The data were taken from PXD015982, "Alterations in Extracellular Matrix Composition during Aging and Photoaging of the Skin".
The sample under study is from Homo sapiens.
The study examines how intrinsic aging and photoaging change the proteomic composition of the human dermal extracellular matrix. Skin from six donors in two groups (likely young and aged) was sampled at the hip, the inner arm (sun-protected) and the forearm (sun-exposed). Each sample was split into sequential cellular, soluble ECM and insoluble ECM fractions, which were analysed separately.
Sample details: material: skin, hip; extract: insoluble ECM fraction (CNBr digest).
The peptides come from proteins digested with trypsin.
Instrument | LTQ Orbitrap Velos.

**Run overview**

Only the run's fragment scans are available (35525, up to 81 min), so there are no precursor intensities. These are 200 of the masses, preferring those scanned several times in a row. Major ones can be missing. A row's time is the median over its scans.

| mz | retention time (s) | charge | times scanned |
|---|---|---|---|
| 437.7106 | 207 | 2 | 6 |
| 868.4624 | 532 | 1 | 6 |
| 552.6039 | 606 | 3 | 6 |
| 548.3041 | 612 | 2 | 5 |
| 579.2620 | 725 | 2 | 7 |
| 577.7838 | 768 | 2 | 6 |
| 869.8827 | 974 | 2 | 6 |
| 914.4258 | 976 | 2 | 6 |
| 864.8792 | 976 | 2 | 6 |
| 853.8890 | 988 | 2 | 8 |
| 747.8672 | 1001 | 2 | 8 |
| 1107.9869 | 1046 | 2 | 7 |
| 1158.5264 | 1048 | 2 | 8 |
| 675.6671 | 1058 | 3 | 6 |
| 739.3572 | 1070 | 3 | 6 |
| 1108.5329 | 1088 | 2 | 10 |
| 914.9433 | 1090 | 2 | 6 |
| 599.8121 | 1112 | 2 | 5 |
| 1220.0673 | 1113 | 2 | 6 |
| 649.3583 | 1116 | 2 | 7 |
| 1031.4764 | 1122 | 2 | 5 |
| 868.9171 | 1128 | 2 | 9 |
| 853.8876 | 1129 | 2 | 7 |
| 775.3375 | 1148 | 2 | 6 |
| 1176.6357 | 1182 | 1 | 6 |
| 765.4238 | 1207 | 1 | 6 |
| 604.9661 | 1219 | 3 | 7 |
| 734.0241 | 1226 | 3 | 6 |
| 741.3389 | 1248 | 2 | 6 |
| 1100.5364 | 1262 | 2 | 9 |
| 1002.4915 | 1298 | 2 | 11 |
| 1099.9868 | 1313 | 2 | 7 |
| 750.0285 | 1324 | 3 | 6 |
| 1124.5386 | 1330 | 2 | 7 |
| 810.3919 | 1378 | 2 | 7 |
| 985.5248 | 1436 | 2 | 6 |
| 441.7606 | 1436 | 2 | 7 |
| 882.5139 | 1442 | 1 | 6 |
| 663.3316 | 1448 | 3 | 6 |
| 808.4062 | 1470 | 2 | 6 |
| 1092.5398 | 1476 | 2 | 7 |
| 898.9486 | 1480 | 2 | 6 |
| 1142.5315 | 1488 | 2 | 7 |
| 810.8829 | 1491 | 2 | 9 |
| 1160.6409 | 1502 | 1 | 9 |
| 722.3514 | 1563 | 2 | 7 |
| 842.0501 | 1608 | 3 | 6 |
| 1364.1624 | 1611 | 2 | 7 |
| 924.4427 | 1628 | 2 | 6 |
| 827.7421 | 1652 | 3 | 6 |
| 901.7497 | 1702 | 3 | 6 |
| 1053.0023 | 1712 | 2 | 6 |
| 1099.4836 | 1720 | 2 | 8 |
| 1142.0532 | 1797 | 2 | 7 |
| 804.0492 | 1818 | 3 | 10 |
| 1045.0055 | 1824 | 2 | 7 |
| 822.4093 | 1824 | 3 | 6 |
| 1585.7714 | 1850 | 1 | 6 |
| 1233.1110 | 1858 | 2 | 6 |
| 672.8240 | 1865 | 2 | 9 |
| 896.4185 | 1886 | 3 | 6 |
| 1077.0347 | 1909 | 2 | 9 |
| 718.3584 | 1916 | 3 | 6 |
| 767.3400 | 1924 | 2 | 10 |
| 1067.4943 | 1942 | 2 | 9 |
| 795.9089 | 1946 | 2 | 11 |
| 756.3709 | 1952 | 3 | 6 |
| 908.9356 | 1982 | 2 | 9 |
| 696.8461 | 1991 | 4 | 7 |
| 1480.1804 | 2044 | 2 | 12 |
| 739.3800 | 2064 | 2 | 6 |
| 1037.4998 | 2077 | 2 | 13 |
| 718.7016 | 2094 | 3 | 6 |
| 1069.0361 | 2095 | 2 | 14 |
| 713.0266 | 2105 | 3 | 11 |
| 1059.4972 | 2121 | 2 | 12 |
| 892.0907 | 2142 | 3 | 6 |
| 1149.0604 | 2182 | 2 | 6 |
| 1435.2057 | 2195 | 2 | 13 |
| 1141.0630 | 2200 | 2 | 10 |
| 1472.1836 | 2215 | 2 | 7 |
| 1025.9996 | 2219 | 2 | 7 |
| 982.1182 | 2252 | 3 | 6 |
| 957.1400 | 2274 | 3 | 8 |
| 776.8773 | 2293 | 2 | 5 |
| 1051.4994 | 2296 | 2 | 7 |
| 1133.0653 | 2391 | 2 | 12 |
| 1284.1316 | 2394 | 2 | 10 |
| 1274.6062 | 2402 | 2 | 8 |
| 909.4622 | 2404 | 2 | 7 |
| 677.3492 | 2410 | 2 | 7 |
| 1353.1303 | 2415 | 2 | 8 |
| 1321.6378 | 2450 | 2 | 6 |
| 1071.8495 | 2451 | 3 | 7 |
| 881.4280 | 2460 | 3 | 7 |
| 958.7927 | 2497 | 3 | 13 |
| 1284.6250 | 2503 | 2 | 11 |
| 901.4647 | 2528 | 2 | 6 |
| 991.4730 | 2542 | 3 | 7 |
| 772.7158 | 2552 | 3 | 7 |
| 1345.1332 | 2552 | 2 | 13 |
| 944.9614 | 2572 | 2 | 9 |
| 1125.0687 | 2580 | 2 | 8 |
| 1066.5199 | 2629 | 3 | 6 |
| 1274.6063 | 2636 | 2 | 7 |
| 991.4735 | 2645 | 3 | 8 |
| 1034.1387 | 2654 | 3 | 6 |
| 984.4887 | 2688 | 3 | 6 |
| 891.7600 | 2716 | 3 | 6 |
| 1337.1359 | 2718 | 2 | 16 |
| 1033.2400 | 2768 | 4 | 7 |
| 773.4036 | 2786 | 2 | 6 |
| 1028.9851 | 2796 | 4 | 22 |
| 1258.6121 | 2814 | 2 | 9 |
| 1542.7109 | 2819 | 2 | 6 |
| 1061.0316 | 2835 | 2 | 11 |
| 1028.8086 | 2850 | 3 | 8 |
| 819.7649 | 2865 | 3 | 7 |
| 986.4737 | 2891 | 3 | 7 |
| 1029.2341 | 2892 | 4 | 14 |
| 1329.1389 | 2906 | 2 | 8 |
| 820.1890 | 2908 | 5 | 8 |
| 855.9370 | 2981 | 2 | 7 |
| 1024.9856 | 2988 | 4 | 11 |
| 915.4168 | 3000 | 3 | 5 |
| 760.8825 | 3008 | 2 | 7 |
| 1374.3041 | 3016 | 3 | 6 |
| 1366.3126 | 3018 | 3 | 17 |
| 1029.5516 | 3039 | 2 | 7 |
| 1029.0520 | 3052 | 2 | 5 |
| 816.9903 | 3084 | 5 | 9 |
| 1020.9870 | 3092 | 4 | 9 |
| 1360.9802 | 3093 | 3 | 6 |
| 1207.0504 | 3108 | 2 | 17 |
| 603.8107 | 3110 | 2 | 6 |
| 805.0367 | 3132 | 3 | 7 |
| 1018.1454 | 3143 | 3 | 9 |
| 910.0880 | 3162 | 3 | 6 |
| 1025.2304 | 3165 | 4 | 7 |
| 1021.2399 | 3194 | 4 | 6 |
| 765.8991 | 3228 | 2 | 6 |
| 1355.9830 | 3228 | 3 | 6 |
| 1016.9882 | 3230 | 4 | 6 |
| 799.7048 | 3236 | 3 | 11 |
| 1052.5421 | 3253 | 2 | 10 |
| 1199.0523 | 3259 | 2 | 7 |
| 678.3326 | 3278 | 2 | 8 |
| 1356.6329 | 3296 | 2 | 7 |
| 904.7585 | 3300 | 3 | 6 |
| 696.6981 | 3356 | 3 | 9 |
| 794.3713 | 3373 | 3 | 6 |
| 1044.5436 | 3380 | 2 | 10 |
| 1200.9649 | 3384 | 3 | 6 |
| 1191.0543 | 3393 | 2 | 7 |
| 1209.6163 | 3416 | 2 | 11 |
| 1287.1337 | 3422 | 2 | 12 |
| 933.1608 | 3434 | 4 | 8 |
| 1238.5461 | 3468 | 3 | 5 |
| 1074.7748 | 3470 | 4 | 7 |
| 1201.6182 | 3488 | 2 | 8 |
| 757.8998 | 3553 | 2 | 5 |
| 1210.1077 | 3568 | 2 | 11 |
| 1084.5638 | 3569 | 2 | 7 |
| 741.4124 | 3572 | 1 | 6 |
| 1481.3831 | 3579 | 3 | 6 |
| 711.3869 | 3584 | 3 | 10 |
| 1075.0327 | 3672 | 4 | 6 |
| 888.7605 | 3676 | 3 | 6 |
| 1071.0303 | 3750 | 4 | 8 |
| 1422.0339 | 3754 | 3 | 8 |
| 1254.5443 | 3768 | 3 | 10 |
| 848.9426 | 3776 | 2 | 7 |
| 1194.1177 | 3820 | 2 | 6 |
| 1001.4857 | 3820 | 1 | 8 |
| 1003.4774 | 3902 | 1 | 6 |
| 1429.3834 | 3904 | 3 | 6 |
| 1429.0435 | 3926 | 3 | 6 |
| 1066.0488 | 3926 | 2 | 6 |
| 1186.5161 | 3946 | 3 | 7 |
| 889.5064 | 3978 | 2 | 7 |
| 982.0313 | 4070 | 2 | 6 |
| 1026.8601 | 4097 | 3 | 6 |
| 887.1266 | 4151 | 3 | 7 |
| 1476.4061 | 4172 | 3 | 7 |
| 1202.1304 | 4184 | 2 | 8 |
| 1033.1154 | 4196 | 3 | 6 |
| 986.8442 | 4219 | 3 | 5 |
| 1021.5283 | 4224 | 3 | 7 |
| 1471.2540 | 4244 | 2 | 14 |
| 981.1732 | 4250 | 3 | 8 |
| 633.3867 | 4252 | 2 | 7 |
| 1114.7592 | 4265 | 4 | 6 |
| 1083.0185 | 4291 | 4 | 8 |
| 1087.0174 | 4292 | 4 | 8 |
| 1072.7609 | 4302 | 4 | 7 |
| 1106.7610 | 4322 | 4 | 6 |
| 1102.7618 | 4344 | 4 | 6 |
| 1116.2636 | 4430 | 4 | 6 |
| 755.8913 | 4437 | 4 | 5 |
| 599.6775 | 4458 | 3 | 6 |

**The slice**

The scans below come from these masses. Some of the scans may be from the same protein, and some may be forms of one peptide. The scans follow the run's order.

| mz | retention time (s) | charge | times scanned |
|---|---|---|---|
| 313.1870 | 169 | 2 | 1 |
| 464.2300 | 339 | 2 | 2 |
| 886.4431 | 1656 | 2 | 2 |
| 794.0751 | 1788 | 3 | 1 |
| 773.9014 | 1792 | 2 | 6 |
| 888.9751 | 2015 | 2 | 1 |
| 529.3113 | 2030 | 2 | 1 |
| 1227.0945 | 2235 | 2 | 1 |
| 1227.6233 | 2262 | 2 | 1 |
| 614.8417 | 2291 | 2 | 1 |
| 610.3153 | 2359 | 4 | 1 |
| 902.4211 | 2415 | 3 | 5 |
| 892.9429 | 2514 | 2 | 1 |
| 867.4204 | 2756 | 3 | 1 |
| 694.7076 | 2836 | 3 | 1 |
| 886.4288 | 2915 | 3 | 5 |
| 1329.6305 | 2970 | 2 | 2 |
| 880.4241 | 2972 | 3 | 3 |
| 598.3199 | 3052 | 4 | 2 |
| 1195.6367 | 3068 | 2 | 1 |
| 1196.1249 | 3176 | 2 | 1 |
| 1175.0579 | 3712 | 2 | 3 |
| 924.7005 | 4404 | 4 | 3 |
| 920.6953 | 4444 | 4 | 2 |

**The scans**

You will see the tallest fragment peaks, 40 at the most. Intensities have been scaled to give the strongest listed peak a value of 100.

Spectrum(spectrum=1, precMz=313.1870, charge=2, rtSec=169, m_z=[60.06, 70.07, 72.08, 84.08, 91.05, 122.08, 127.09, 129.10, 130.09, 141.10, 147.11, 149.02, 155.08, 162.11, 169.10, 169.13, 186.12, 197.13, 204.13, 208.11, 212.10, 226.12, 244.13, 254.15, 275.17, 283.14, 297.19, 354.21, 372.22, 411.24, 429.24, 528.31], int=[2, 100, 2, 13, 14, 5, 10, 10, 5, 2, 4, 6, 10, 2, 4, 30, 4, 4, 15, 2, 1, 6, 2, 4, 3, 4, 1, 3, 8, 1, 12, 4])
Peak identities:
imm. P	70.07
imm. V	72.08
imm. K-NH3	84.08
internal-GP-CO	127.09
y1-H2O	129.10
y1-NH3	130.09
internal-PA-CO	141.10
y1	147.11
internal-GP	155.08
internal-PA	169.10
a2	169.13
y2-H2O	186.12
b2	197.13
y2	204.13
internal-GPA	226.12
b3	254.15
y3	275.17
internal-GPAG	283.14
y4-H2O	354.21
y4	372.22
y5	429.24
y6	528.31
Top candidate: PVGPAGK [near certain, 99%]

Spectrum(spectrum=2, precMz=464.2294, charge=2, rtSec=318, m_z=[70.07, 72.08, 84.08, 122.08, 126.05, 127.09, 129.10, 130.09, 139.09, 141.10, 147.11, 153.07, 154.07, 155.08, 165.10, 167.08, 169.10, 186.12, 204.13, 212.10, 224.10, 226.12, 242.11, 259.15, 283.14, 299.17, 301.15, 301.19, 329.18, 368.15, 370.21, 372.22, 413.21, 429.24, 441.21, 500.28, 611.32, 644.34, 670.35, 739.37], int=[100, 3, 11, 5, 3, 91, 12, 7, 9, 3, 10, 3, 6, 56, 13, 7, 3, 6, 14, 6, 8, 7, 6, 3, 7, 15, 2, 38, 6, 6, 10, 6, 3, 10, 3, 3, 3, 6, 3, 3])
Peak identities:
imm. P	70.07
imm. K-NH3	84.08
y1-H2O	129.10
y1-NH3	130.09
y1	147.11
b2-H2O	153.07
y2-H2O	186.12
y2	204.13
internal-GAP	226.12
internal-GAPG	283.14
y3	301.19
y4	372.22
y5	429.24
y6	500.28
y8	644.34
y9-H2O	739.37
Top candidate: GP(+15.99)P(+15.99)GSAGAPGK [likely, 75%]; alternatively another sequence or form [long shot, 25%]

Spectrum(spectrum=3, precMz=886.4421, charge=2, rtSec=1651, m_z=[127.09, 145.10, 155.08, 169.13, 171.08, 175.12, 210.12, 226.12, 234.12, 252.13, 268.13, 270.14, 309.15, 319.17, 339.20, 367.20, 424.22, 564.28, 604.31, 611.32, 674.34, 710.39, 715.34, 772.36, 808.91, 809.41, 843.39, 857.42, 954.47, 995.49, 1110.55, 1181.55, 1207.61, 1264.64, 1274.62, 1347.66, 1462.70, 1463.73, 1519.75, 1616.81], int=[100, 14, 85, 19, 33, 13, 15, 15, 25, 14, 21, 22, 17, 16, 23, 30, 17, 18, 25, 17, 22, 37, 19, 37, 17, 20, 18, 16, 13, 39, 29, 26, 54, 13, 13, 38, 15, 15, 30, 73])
Peak identities: -
Top candidate: no reliable match

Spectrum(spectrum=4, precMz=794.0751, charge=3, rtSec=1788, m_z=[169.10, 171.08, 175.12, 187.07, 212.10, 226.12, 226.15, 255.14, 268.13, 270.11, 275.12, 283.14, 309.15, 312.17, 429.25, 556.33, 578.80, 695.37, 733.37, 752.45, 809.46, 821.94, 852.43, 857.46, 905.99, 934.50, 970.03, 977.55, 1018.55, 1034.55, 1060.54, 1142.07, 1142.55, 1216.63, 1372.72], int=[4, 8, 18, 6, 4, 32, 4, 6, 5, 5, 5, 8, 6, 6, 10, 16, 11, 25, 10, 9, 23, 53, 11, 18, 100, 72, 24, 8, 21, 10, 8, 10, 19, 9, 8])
Peak identities:
internal-PA	169.10
internal-GP(+15.99)	171.08
y1	175.12
b2	187.07
internal-PQ	226.12
y2-NH3	255.14
b3-H2O	270.11
internal-GPQ	283.14
y3-NH3	312.17
y15^2	695.37
y18^2	821.94
y9	852.43
y19^2	857.46
y20^2	905.99
y21^2	934.50
y22^2	970.03
y23^2	1018.55
y15-NH3	1372.72
Top candidate: GETGPAGPAGPVGPVGARGP(+15.99)AGPQGPR [long shot, 15%]; alternatively GETGPAGPAGPVGPVGARGPAGP(+15.99)QGPR [long shot, 15%]; alternatively another sequence or form [likely, 70%]

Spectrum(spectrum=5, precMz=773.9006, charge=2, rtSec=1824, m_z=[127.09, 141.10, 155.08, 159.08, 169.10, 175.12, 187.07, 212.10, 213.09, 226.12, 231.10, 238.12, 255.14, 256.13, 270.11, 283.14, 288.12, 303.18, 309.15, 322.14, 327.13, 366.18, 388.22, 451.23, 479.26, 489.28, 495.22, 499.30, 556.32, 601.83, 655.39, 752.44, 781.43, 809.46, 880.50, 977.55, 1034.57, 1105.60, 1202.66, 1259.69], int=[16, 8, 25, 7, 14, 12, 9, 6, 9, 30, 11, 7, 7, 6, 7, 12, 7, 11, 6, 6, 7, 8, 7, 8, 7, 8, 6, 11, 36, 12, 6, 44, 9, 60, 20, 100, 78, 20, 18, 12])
Peak identities:
internal-GP-CO	127.09
internal-PA-CO	141.10
internal-GP	155.08
a2	159.08
internal-PA	169.10
y1	175.12
b2	187.07
internal-ET-H2O	213.09
internal-GPA	226.12
internal-ET	231.10
internal-TGP-H2O	238.12
internal-TGP	256.13
b3-H2O	270.11
internal-GPAG	283.14
b3	288.12
y3	303.18
b4-H2O	327.13
internal-PAGPAG	451.23
internal-PAGPVG	479.26
y11^2	489.28
b6-H2O	495.22
y5	499.30
y6	556.32
y14^2	601.83
y7	655.39
y8	752.44
y9	809.46
y10	880.50
y11	977.55
y12	1034.57
y13	1105.60
y14	1202.66
y15	1259.69
Top candidate: GETGPAGPAGPVGPVGAR [near certain, 99%]

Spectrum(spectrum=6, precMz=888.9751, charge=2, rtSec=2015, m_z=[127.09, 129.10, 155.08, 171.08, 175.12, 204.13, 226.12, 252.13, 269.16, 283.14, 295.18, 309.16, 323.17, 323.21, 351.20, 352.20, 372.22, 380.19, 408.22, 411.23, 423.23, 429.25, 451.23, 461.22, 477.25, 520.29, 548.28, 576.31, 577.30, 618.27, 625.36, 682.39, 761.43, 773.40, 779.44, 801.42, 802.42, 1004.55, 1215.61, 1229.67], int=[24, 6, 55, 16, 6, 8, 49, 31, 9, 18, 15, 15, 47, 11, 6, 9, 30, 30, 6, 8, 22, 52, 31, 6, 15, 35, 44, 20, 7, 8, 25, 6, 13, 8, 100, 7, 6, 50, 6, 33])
Against scan 1, this peptide measures about 1151.58 Da heavier. Recurring here: that scan's y2, y4 and y5.
Peak identities:
internal-GP-CO	127.09
y1-H2O	129.10
internal-GP	155.08
y2	204.13
b3	226.12
internal-GPP	252.13
internal-GAPG	283.14
a4	295.18
internal-GPPG	309.16
b4	323.17
internal-PGPV	351.20
y4	372.22
internal-PGAPG	380.19
internal-PGPVG	408.22
y5	429.25
internal-PGAPGA	451.23
b6	477.25
a7	520.29
b7	548.28
y7	625.36
y8	682.39
b10	773.40
y9	779.44
y12	1004.55
y15	1229.67
Top candidate: PAGPPGAPGAPGAPGPVGPAGK [near certain, 99%]

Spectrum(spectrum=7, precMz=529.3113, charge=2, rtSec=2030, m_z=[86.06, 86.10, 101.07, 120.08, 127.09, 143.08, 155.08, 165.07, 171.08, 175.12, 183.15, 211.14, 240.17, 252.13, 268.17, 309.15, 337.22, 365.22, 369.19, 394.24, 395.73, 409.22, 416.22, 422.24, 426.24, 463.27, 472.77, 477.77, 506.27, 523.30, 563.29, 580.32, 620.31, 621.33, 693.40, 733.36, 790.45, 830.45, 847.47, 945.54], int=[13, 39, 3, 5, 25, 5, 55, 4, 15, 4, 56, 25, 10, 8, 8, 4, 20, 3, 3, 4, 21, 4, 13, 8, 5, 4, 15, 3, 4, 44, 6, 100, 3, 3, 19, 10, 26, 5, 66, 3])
Peak identities:
imm. L/I	86.10
internal-PG-CO	127.09
internal-PG	155.08
y1	175.12
a2	183.15
b2	211.14
a3	240.17
internal-PGP	252.13
b3	268.17
internal-GPPG	309.15
a4	337.22
b4	365.22
y8^2	395.73
y4-NH3	409.22
internal-PGPIG	422.24
y4	426.24
y10^2	472.77
y5-NH3	506.27
y5	523.30
y6-NH3	563.29
y6	580.32
y7	693.40
y8	790.45
y9-NH3	830.45
y9	847.47
Top candidate: IPGPIGPPGPR [toss-up, 50%]; alternatively LPGPIGPPGPR [toss-up, 50%]

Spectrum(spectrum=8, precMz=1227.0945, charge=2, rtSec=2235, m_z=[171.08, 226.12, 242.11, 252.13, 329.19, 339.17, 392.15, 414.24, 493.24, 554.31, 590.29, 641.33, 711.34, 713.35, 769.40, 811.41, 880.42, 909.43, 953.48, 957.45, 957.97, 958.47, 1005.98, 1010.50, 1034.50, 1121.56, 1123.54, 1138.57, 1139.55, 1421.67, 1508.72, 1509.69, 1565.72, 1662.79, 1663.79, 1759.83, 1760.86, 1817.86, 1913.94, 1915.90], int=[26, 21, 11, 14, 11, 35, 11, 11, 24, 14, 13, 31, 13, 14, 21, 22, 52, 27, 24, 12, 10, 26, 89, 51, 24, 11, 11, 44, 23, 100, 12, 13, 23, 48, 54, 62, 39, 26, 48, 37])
Peak identities:
internal-GPA	226.12
internal-PGS	242.11
internal-GPP	252.13
y3	329.19
internal-PPGS	339.17
internal-PGPPGS	493.24
y6	554.31
y7	641.33
y16^2	711.34
y9	769.40
y20^2	880.42
y11	953.48
y22^2	957.45
y23^2	1005.98
y12	1010.50
y24^2	1034.50
y13	1138.57
y16	1421.67
y17	1508.72
y18	1565.72
y19	1662.79
y19 M+1	1663.79
y20	1759.83
y22	1913.94
Top candidate: SGLQGPPGPPGSPGEQGPSGASGPAGPR [near certain, 99%]

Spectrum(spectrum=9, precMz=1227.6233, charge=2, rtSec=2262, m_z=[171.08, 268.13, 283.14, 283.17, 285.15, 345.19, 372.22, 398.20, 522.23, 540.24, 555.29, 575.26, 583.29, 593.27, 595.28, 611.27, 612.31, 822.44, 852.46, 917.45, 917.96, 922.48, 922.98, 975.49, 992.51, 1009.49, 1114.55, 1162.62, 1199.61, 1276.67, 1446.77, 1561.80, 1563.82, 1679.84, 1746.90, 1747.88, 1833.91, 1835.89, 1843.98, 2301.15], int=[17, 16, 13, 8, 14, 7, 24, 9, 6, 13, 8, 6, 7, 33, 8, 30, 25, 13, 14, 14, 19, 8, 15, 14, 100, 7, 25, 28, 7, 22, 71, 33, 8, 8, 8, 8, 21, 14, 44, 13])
Peak identities:
internal-P(+15.99)G	171.08
b3	268.13
internal-GAPG	283.14
internal-PGK	283.17
internal-GLN	285.15
y3	345.19
internal-PGKD	398.20
b7-H2O	522.23
b7	540.24
y5	555.29
a8	583.29
b8-H2O	593.27
y6-NH3	595.28
b8	611.27
y6	612.31
y8	822.44
y19^2	922.48
y19^2 M+1	922.98
y10-NH3	975.49
y10	992.51
y12	1162.62
y13	1276.67
y15	1446.77
y16	1561.80
y18	1746.90
y19	1843.98
Top candidate: GPP(+15.99)GSAGAPGKDGLNGLP(+15.99)GPIGPP(+15.99)GP(+15.99)R [toss-up, 50%]; alternatively GP(+15.99)PGSAGAPGKDGLNGLP(+15.99)GPIGPP(+15.99)GP(+15.99)R [long shot, 15%]; alternatively another sequence or form [long shot, 35%]

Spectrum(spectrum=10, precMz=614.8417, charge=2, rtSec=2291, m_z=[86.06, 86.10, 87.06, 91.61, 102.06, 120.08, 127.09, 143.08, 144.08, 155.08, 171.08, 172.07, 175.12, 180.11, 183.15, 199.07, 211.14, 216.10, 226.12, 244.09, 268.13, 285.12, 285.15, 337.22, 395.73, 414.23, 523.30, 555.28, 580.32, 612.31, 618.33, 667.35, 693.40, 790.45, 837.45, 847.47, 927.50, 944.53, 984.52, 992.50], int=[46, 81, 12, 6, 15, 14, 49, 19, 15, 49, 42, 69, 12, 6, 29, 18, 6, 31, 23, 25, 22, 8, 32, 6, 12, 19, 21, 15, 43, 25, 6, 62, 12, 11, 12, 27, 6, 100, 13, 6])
Peak identities:
imm. L/I	86.10
a1	87.06
internal-PG-CO	127.09
a2	144.08
internal-PG	155.08
b2	172.07
y1	175.12
internal-IP-CO	183.15
internal-IP	211.14
b3-NH3	268.13
b3	285.15
y8^2	395.73
y5	523.30
y6	580.32
y7	693.40
y8	790.45
y9	847.47
y10-NH3	927.50
y10	944.53
Top candidate: NGIPGPIGPPGPR [toss-up, 50%]; alternatively NGLPGPIGPPGPR [toss-up, 50%]

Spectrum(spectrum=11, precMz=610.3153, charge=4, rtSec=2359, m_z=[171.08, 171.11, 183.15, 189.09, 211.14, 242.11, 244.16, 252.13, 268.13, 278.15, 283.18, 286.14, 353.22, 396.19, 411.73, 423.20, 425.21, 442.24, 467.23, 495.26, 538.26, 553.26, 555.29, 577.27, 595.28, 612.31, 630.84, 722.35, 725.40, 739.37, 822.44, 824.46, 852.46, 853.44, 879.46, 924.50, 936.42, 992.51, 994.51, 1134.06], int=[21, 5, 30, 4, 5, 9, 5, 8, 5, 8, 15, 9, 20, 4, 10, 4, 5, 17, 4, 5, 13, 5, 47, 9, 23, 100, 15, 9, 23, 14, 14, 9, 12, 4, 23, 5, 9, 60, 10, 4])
Peak identities:
internal-P(+15.99)G	171.08
internal-GL	171.11
internal-PI-CO	183.15
internal-PI	211.14
internal-PGS	242.11
b3	252.13
internal-P(+15.99)GP	268.13
y5^2	278.15
internal-PGK	283.18
internal-DGL	286.14
b5	396.19
y8^2	411.73
y4-NH3	425.21
y4	442.24
b6	467.23
y5-NH3	538.26
y5	555.29
b8-H2O	577.27
b8	595.28
y6	612.31
y7	725.40
y8	822.44
y9	879.46
y10	992.51
y25-NH3^2	1134.06
Top candidate: GPPGSAGAPGKDGLNGLP(+15.99)GPIGP(+15.99)P(+15.99)GPR [long shot, 35%]; alternatively another sequence or form [likely, 65%]

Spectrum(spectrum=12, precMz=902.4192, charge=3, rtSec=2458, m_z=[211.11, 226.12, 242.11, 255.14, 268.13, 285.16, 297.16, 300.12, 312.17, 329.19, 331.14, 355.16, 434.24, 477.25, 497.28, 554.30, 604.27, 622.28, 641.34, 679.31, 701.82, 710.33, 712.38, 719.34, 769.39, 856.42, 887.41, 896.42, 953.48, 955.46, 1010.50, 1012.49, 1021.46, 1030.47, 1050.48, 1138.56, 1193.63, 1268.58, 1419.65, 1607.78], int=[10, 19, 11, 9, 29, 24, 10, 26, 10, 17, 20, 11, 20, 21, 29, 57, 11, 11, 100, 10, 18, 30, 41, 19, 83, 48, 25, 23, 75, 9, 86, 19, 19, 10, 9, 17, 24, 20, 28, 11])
Peak identities:
internal-PP(+15.99)	211.11
internal-GPA	226.12
internal-GPS	242.11
y2-NH3	255.14
internal-GPP(+15.99)	268.13
internal-P(+15.99)GE	300.12
y3-NH3	312.17
y3	329.19
b4-H2O	331.14
internal-PP(+15.99)GS	355.16
y11^2	477.25
y5	497.28
y6	554.30
y7	641.34
y16-H2O^2	710.33
y8	712.38
y16^2	719.34
y9	769.39
y10	856.42
y20-H2O^2	887.41
y20^2	896.42
y11	953.48
y12	1010.50
y23-NH3^2	1021.46
y13	1138.56
b14	1268.58
y16-H2O	1419.65
Top candidate: GFSGLQGPP(+15.99)GPP(+15.99)GSP(+15.99)GEQGPSGASGPAGPR [long shot, 35%]; alternatively another sequence or form [likely, 65%]

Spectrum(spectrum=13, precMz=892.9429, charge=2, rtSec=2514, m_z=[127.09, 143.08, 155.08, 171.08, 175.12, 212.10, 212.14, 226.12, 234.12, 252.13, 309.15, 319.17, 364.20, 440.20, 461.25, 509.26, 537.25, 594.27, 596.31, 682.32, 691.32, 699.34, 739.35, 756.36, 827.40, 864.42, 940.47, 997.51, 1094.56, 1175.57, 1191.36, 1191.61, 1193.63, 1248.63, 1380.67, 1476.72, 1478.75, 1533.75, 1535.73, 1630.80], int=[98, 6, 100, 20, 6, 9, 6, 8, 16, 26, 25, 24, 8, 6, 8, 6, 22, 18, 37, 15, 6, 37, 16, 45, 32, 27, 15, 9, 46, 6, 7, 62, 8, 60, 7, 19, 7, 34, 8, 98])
Peak identities:
a2	127.09
b2	155.08
y1	175.12
internal-AGP	226.12
b3-H2O	234.12
b3	252.13
b4	309.15
y3	319.17
internal-PGPMG	440.20
b6	537.25
b7	594.27
y13^2	596.31
y7-NH3	682.32
b8	691.32
y7	699.34
y8	756.36
y9	827.40
y19^2	864.42
y11	997.51
y12	1094.56
y13	1191.61
y14	1248.63
y16	1476.72
y17	1533.75
b18-H2O	1535.73
y18	1630.80
Top candidate: GPPGPMGPPGLAGPPGESGR [near certain, 99%]

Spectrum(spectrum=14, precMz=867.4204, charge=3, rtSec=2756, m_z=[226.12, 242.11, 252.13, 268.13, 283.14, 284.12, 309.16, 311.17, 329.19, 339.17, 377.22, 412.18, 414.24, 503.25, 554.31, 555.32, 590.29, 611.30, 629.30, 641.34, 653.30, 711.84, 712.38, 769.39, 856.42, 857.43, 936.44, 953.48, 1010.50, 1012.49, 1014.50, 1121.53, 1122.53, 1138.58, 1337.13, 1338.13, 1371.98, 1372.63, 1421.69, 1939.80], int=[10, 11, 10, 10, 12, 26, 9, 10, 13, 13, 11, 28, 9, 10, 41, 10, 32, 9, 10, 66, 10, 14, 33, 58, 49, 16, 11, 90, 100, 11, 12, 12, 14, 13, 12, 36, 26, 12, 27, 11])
Against scan 8, this peptide measures about 147.06 Da heavier. The peaks in common include that scan's y3, y6, y7, y9, y11, y12, y13 and y16.
Peak identities:
internal-GPA	226.12
internal-PGS	242.11
internal-GPP	252.13
internal-QGP	283.14
internal-PGE	284.12
internal-GPPG	309.16
y3	329.19
internal-PPGS	339.17
internal-PGEQ	412.18
y6	554.31
b6	590.29
y7	641.34
y8	712.38
y9	769.39
y10	856.42
y11-NH3	936.44
y11	953.48
y12	1010.50
y13-NH3	1121.53
y13-NH3 M+1	1122.53
y13	1138.58
y16	1421.69
Top candidate: FSGLQGPPGPPGSPGEQGPSGASGPAGPR [very likely, 90%]

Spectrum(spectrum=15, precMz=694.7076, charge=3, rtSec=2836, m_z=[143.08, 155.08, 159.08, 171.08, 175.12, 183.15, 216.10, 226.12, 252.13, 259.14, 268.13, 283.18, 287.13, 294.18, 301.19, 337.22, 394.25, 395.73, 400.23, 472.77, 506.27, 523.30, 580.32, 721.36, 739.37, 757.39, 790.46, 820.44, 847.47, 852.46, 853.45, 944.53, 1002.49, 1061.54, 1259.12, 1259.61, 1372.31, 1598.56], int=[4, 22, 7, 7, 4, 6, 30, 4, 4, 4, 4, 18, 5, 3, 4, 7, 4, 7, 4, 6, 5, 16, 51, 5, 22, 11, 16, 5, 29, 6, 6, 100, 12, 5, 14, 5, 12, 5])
Peak identities:
internal-PG	155.08
b2	159.08
y1	175.12
b3	216.10
internal-GAP	226.12
internal-PGP	252.13
a4	259.14
internal-PGK	283.18
b4	287.13
y8^2	395.73
y10^2	472.77
y5-NH3	506.27
y5	523.30
y6	580.32
y8	790.46
y9	847.47
y10	944.53
Top candidate: SAGAPGKDGLNGLPGPIGPPGPR [very likely, 90%]

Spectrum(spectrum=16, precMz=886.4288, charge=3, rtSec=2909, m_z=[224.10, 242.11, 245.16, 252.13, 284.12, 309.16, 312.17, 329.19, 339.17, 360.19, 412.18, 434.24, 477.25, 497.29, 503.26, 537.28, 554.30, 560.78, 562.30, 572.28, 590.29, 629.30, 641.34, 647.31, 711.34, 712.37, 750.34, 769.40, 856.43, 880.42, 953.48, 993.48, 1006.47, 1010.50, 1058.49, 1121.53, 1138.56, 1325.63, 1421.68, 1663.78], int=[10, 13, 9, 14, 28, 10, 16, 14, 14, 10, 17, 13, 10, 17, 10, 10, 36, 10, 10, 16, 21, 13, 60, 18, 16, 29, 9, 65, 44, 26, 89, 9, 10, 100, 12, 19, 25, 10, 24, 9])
Compared with scan 14, the neutral mass is about 57.03 Da heavier. The peaks in common include scan 14's y7, y8, y9, y10, y11, y12, y13 and y16. Moved by the same mass: scan 14's b6 to 647.31 (b7 here).
Peak identities:
internal-PGS-H2O	224.10
internal-PGS	242.11
internal-GPP	252.13
internal-PGE	284.12
internal-GPPG	309.16
y3-NH3	312.17
y3	329.19
internal-PPGS	339.17
internal-PGEQ	412.18
y5	497.29
internal-PPGPPG	503.26
y6-NH3	537.28
y6	554.30
y13-H2O^2	560.78
a6	562.30
b6-H2O	572.28
b6	590.29
b7-H2O	629.30
y7	641.34
b7	647.31
y16^2	711.34
y8	712.37
y9	769.40
y10	856.43
y20^2	880.42
y11	953.48
y12-NH3	993.48
y12	1010.50
y13-NH3	1121.53
y13	1138.56
y16	1421.68
Top candidate: GFSGLQGPPGPPGSPGEQGPSGASGPAGPR [very likely, 90%]

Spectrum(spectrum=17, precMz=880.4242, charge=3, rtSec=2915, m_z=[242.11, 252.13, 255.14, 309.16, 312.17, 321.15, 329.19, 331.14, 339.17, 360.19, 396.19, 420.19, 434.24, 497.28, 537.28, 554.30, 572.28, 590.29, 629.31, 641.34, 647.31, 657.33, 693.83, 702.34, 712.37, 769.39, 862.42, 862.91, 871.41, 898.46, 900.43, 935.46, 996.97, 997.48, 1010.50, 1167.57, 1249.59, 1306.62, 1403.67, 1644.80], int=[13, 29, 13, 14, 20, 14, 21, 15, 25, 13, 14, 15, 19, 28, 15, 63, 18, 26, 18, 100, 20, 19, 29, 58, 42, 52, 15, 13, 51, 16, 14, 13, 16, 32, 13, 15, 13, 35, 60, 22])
Peak identities:
internal-PGS	242.11
internal-GPP	252.13
y2-NH3	255.14
internal-GPPG	309.16
y3-NH3	312.17
y3	329.19
b4-H2O	331.14
internal-PPGS	339.17
internal-PGSPG	396.19
y5	497.28
y6-NH3	537.28
y6	554.30
b6-H2O	572.28
b6	590.29
b7-H2O	629.31
y7	641.34
b7	647.31
y16-NH3^2	693.83
y16^2	702.34
y8	712.37
y9	769.39
y20-H2O^2	862.42
y20-NH3^2	862.91
y20^2	871.41
y11-H2O	935.46
y23^2	996.97
y23^2 M+1	997.48
y12	1010.50
y14	1249.59
y15	1306.62
y16	1403.67
Top candidate: GFSGLQGPPGPPGSPGE(-18.01)QGPSGASGPAGPR [long shot, 25%]; alternatively GFSGLQGPPGPPGSPGEQGPS(-18.01)GASGPAGPR [long shot, 15%]; alternatively another sequence or form [toss-up, 60%]

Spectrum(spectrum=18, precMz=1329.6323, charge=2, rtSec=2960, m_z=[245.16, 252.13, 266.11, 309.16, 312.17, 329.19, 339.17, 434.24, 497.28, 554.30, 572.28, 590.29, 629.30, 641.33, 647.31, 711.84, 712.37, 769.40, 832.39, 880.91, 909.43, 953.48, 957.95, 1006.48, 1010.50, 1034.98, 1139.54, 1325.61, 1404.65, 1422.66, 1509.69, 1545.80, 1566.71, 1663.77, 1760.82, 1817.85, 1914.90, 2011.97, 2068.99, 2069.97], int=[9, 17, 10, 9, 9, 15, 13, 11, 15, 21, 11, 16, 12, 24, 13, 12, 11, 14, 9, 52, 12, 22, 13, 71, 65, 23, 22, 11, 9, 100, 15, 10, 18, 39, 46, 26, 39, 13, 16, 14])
Against scan 16, this peptide measures about 0.99 Da heavier. Shared peaks include that scan's y3, y5, y6, y7, y8, y9, y11 and y12. Moved by the same mass, divided by the ion's charge: that scan's y13 to 1139.54, y16 to 1422.66, y16^2 to 711.84, y20^2 to 880.91.
Peak identities:
internal-GPP	252.13
internal-GPPG	309.16
y3-NH3	312.17
y3	329.19
internal-PPGS	339.17
y5	497.28
y6	554.30
b6-H2O	572.28
b6	590.29
b7-H2O	629.30
y7	641.33
b7	647.31
y16^2	711.84
y8	712.37
y9	769.40
y19^2	832.39
y20^2	880.91
y21^2	909.43
y11	953.48
y22^2	957.95
y23^2	1006.48
y12	1010.50
y24^2	1034.98
y13	1139.54
y15	1325.61
y16-H2O	1404.65
y16	1422.66
y17	1509.69
y18	1566.71
y19	1663.77
y20	1760.82
y21	1817.85
y22	1914.90
y23	2011.97
y24	2068.99
Top candidate: GFSGLQGPPGPPGSPGEQ(+0.98)GPSGASGPAGPR [near certain, 99%]

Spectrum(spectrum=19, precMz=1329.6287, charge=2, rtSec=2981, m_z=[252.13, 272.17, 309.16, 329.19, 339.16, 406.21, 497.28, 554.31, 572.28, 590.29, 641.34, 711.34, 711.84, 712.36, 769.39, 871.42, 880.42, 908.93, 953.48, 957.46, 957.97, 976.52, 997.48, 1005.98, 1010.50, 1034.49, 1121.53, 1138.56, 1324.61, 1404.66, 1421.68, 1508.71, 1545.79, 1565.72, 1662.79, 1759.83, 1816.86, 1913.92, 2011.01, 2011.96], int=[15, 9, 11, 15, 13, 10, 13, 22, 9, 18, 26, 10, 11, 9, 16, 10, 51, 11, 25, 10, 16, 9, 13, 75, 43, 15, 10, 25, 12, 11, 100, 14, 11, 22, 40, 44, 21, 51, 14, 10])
Peak identities:
internal-GPP	252.13
y2	272.17
internal-GPPG	309.16
y3	329.19
internal-PPGS	339.16
internal-PGPPG	406.21
y5	497.28
y6	554.31
b6-H2O	572.28
b6	590.29
y7	641.34
y16^2	711.34
y16^2 M+1	711.84
y8	712.36
y9	769.39
y20-H2O^2	871.42
y20^2	880.42
y21^2	908.93
y11	953.48
y22^2	957.46
y22^2 M+1	957.97
y23-NH3^2	997.48
y23^2	1005.98
y12	1010.50
y24^2	1034.49
y13-NH3	1121.53
y13	1138.56
y15	1324.61
y16-NH3	1404.66
y16	1421.68
y17	1508.71
y18	1565.72
y19	1662.79
y20	1759.83
y21	1816.86
y22	1913.92
Top candidate: GFSGLQGPPGPPGSPGEQGPSGASGPAGPR selected as M+1 [likely, 75%]; alternatively GFSGLQ(+0.98)GPPGPPGSPGEQGPSGASGPAGPR [long shot, 10%]; alternatively another sequence or form [long shot, 15%]

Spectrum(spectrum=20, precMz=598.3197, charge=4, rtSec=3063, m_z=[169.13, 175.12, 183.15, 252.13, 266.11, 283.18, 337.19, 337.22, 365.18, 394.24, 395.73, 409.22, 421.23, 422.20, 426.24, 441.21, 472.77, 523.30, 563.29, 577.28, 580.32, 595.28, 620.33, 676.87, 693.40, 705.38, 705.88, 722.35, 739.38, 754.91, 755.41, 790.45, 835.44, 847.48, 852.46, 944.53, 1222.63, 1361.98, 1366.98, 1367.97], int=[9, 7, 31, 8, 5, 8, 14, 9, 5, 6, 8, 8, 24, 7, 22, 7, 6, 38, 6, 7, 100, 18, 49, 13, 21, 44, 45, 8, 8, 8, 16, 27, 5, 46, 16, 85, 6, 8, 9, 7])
Against scan 15, this peptide measures about 308.15 Da heavier. Recurring here: that scan's y1, y5, y6, y8, y8^2, y9, y10 and y10^2. Moved by the same mass: scan 15's b4 to 595.28 (b8 here).
Peak identities:
y1	175.12
b3	252.13
internal-PGK	283.18
y8^2	395.73
y4-NH3	409.22
y4	426.24
internal-PGSAGA	441.21
y10^2	472.77
y5	523.30
y6-NH3	563.29
b8-H2O	577.28
y6	580.32
b8	595.28
y7	693.40
y8	790.45
y9	847.48
y10	944.53
Top candidate: GPPGSAGAPGKDGLNGLPGPIGPPGPR [very likely, 90%]

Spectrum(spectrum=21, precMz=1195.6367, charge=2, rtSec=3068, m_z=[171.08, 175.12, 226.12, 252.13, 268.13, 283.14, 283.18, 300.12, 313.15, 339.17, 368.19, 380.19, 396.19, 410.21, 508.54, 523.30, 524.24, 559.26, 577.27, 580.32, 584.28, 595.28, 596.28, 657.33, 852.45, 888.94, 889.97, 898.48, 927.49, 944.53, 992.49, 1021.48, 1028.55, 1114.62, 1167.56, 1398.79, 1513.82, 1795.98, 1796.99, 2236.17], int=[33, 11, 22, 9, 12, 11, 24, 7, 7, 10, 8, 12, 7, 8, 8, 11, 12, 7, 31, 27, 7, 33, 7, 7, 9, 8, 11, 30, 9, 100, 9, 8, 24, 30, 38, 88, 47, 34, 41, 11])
Same neutral mass as scan 20, at another charge and at about the same time. The peaks in common include that scan's b3, b8, y1, y5, y6 and y10.
Peak identities:
y1	175.12
internal-GAP	226.12
b3	252.13
internal-GAPG	283.14
internal-PGK	283.18
internal-PGSA	313.15
internal-PPGS	339.17
a5	368.19
b5	396.19
y5	523.30
b7	524.24
b8-H2O	577.27
y6	580.32
b8	595.28
y19-NH3^2	889.97
y19^2	898.48
y10-NH3	927.49
y10	944.53
b12	992.49
y12	1114.62
y15	1398.79
y16	1513.82
y19	1795.98
y19 M+1	1796.99
y25	2236.17
Top candidate: GPPGSAGAPGKDGLNGLPGPIGPPGPR [very likely, 90%]

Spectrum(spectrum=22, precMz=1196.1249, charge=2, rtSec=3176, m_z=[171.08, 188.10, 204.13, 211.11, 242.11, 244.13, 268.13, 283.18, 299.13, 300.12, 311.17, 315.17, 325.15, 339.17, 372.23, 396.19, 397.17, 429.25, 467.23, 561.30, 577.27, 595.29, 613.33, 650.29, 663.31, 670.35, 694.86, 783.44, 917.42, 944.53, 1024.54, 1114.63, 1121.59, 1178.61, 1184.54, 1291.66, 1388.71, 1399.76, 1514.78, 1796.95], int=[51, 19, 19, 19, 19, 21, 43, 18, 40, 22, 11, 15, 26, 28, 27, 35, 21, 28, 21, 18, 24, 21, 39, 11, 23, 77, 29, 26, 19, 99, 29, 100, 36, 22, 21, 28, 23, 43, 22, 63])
Compared with scan 21, this peptide measures about 0.98 Da heavier. Shared peaks include that scan's b5, b8, y10 and y12. Shifted by that mass: scan 21's y15 to 1399.76, y16 to 1514.78, y19 to 1796.95.
Peak identities:
internal-PGS	242.11
internal-PGK	283.18
internal-PPGS	339.17
b5	396.19
b6	467.23
b8-H2O	577.27
b8	595.29
y10	944.53
y12	1114.63
y15	1399.76
y16	1514.78
y19	1796.95
Top candidate: GPPGSAGAPGKDGLN(+0.98)GLPGPIGPPGPR [very likely, 90%]

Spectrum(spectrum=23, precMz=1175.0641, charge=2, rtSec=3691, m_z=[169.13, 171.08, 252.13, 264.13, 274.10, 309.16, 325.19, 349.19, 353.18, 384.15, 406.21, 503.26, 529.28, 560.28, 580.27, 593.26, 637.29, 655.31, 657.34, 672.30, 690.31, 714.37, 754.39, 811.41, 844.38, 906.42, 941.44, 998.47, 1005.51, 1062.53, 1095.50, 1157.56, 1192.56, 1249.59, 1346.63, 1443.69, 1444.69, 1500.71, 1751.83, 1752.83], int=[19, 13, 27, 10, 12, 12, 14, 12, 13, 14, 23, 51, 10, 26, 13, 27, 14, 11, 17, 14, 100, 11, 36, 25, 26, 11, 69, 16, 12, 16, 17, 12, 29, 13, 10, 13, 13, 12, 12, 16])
Peak identities:
internal-GPP	252.13
b3	274.10
internal-GPPG	309.16
internal-AGPV	325.19
internal-PPGP	349.19
internal-PPSA	353.18
b5-H2O	384.15
internal-PGPPG	406.21
internal-PPGPPG	503.26
b7-H2O	580.27
y6	593.26
b8-H2O	637.29
b8	655.31
y7-H2O	672.30
y7	690.31
y9	844.38
b11	906.42
y10	941.44
y11	998.47
y12	1095.50
b14	1157.56
y13	1192.56
y14	1249.59
y15	1346.63
y16	1443.69
y16 M+1	1444.69
y17	1500.71
y20	1751.83
y20 M+1	1752.83
Top candidate: TGDAGPVGPPGPPGPPGPPGPPSAGFD [near certain, 99%]

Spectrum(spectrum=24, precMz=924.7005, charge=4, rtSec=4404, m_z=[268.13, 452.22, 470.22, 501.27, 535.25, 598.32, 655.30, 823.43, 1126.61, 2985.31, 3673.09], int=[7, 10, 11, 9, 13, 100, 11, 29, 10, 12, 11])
Peak identities: -
Top candidate: unknown

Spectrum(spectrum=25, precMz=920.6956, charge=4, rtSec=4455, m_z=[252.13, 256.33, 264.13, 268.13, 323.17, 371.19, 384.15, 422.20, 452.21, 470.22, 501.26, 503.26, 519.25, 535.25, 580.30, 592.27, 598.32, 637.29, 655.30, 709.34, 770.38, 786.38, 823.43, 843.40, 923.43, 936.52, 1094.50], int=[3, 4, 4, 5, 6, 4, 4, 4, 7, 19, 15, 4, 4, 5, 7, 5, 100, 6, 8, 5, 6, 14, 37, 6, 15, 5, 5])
Peak identities: -
Top candidate: unassigned

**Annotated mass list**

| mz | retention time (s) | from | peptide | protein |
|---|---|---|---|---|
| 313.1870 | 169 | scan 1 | PVGPAGK | COL1A1 (or a close relative) |
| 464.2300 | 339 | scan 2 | GP(+15.99)P(+15.99)GSAGAPGK (uncertain) | COL1A1, if the peptide is right |
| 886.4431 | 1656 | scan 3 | not assigned | - |
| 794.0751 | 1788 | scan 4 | GETGPAGPAGPVGPVGARGP(+15.99)AGPQGPR (only a guess) | COL1A1, if the peptide is right |
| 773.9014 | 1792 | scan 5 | GETGPAGPAGPVGPVGAR | COL1A1 |
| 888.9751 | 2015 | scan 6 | PAGPPGAPGAPGAPGPVGPAGK | COL1A1 |
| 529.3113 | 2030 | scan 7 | IPGPIGPPGPR (I or L uncertain) | COL1A1 (or a close relative) |
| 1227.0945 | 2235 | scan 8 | SGLQGPPGPPGSPGEQGPSGASGPAGPR | COL1A1 |
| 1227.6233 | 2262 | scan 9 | GPP(+15.99)GSAGAPGKDGLNGLP(+15.99)GPIGPP(+15.99)GP(+15.99)R (only a guess) | COL1A1, if the peptide is right |
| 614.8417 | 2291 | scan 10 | NGIPGPIGPPGPR (I or L uncertain) | COL1A1 (or a close relative) |
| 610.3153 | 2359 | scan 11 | GPPGSAGAPGKDGLNGLP(+15.99)GPIGP(+15.99)P(+15.99)GPR (only a guess) | COL1A1, if the peptide is right |
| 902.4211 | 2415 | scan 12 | GFSGLQGPP(+15.99)GPP(+15.99)GSP(+15.99)GEQGPSGASGPAGPR (only a guess) | COL1A1, if the peptide is right |
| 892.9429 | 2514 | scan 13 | GPPGPMGPPGLAGPPGESGR | COL1A1 |
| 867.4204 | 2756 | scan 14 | FSGLQGPPGPPGSPGEQGPSGASGPAGPR | COL1A1 |
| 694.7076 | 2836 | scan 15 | SAGAPGKDGLNGLPGPIGPPGPR | COL1A1 |
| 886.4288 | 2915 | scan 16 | GFSGLQGPPGPPGSPGEQGPSGASGPAGPR | COL1A1 |
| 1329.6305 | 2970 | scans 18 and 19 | GFSGLQGPPGPPGSPGEQ(+0.98)GPSGASGPAGPR | COL1A1 |
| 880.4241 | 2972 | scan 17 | GFSGLQGPPGPPGSPGE(-18.01)QGPSGASGPAGPR (only a guess) | COL1A1, if the peptide is right |
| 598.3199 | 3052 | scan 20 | GPPGSAGAPGKDGLNGLPGPIGPPGPR | COL1A1 |
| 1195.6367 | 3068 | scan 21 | GPPGSAGAPGKDGLNGLPGPIGPPGPR | COL1A1 |
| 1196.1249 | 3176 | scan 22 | GPPGSAGAPGKDGLN(+0.98)GLPGPIGPPGPR | COL1A1 |
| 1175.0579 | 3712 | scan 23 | TGDAGPVGPPGPPGPPGPPGPPSAGFD | COL1A1 |
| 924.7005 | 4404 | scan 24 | not assigned | - |
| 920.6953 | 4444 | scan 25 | not assigned | - |

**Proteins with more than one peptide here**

- Scans 1, 5, 6, 7, 8, 10, 13, 14, 15, 16, 18, 19, 20, 21, 22 and 23: 12 peptides of Collagen alpha-1(I) chain (COL1A1, P02452). These scans cover residues 995-1014, 1041-1062, 1067-1084, 1112-1168 and 1171-1197 of its 1464 residues. 3 of the peptides could also come from a close relative. Scans 2, 4, 9, 11, 12 and 17 may belong here too.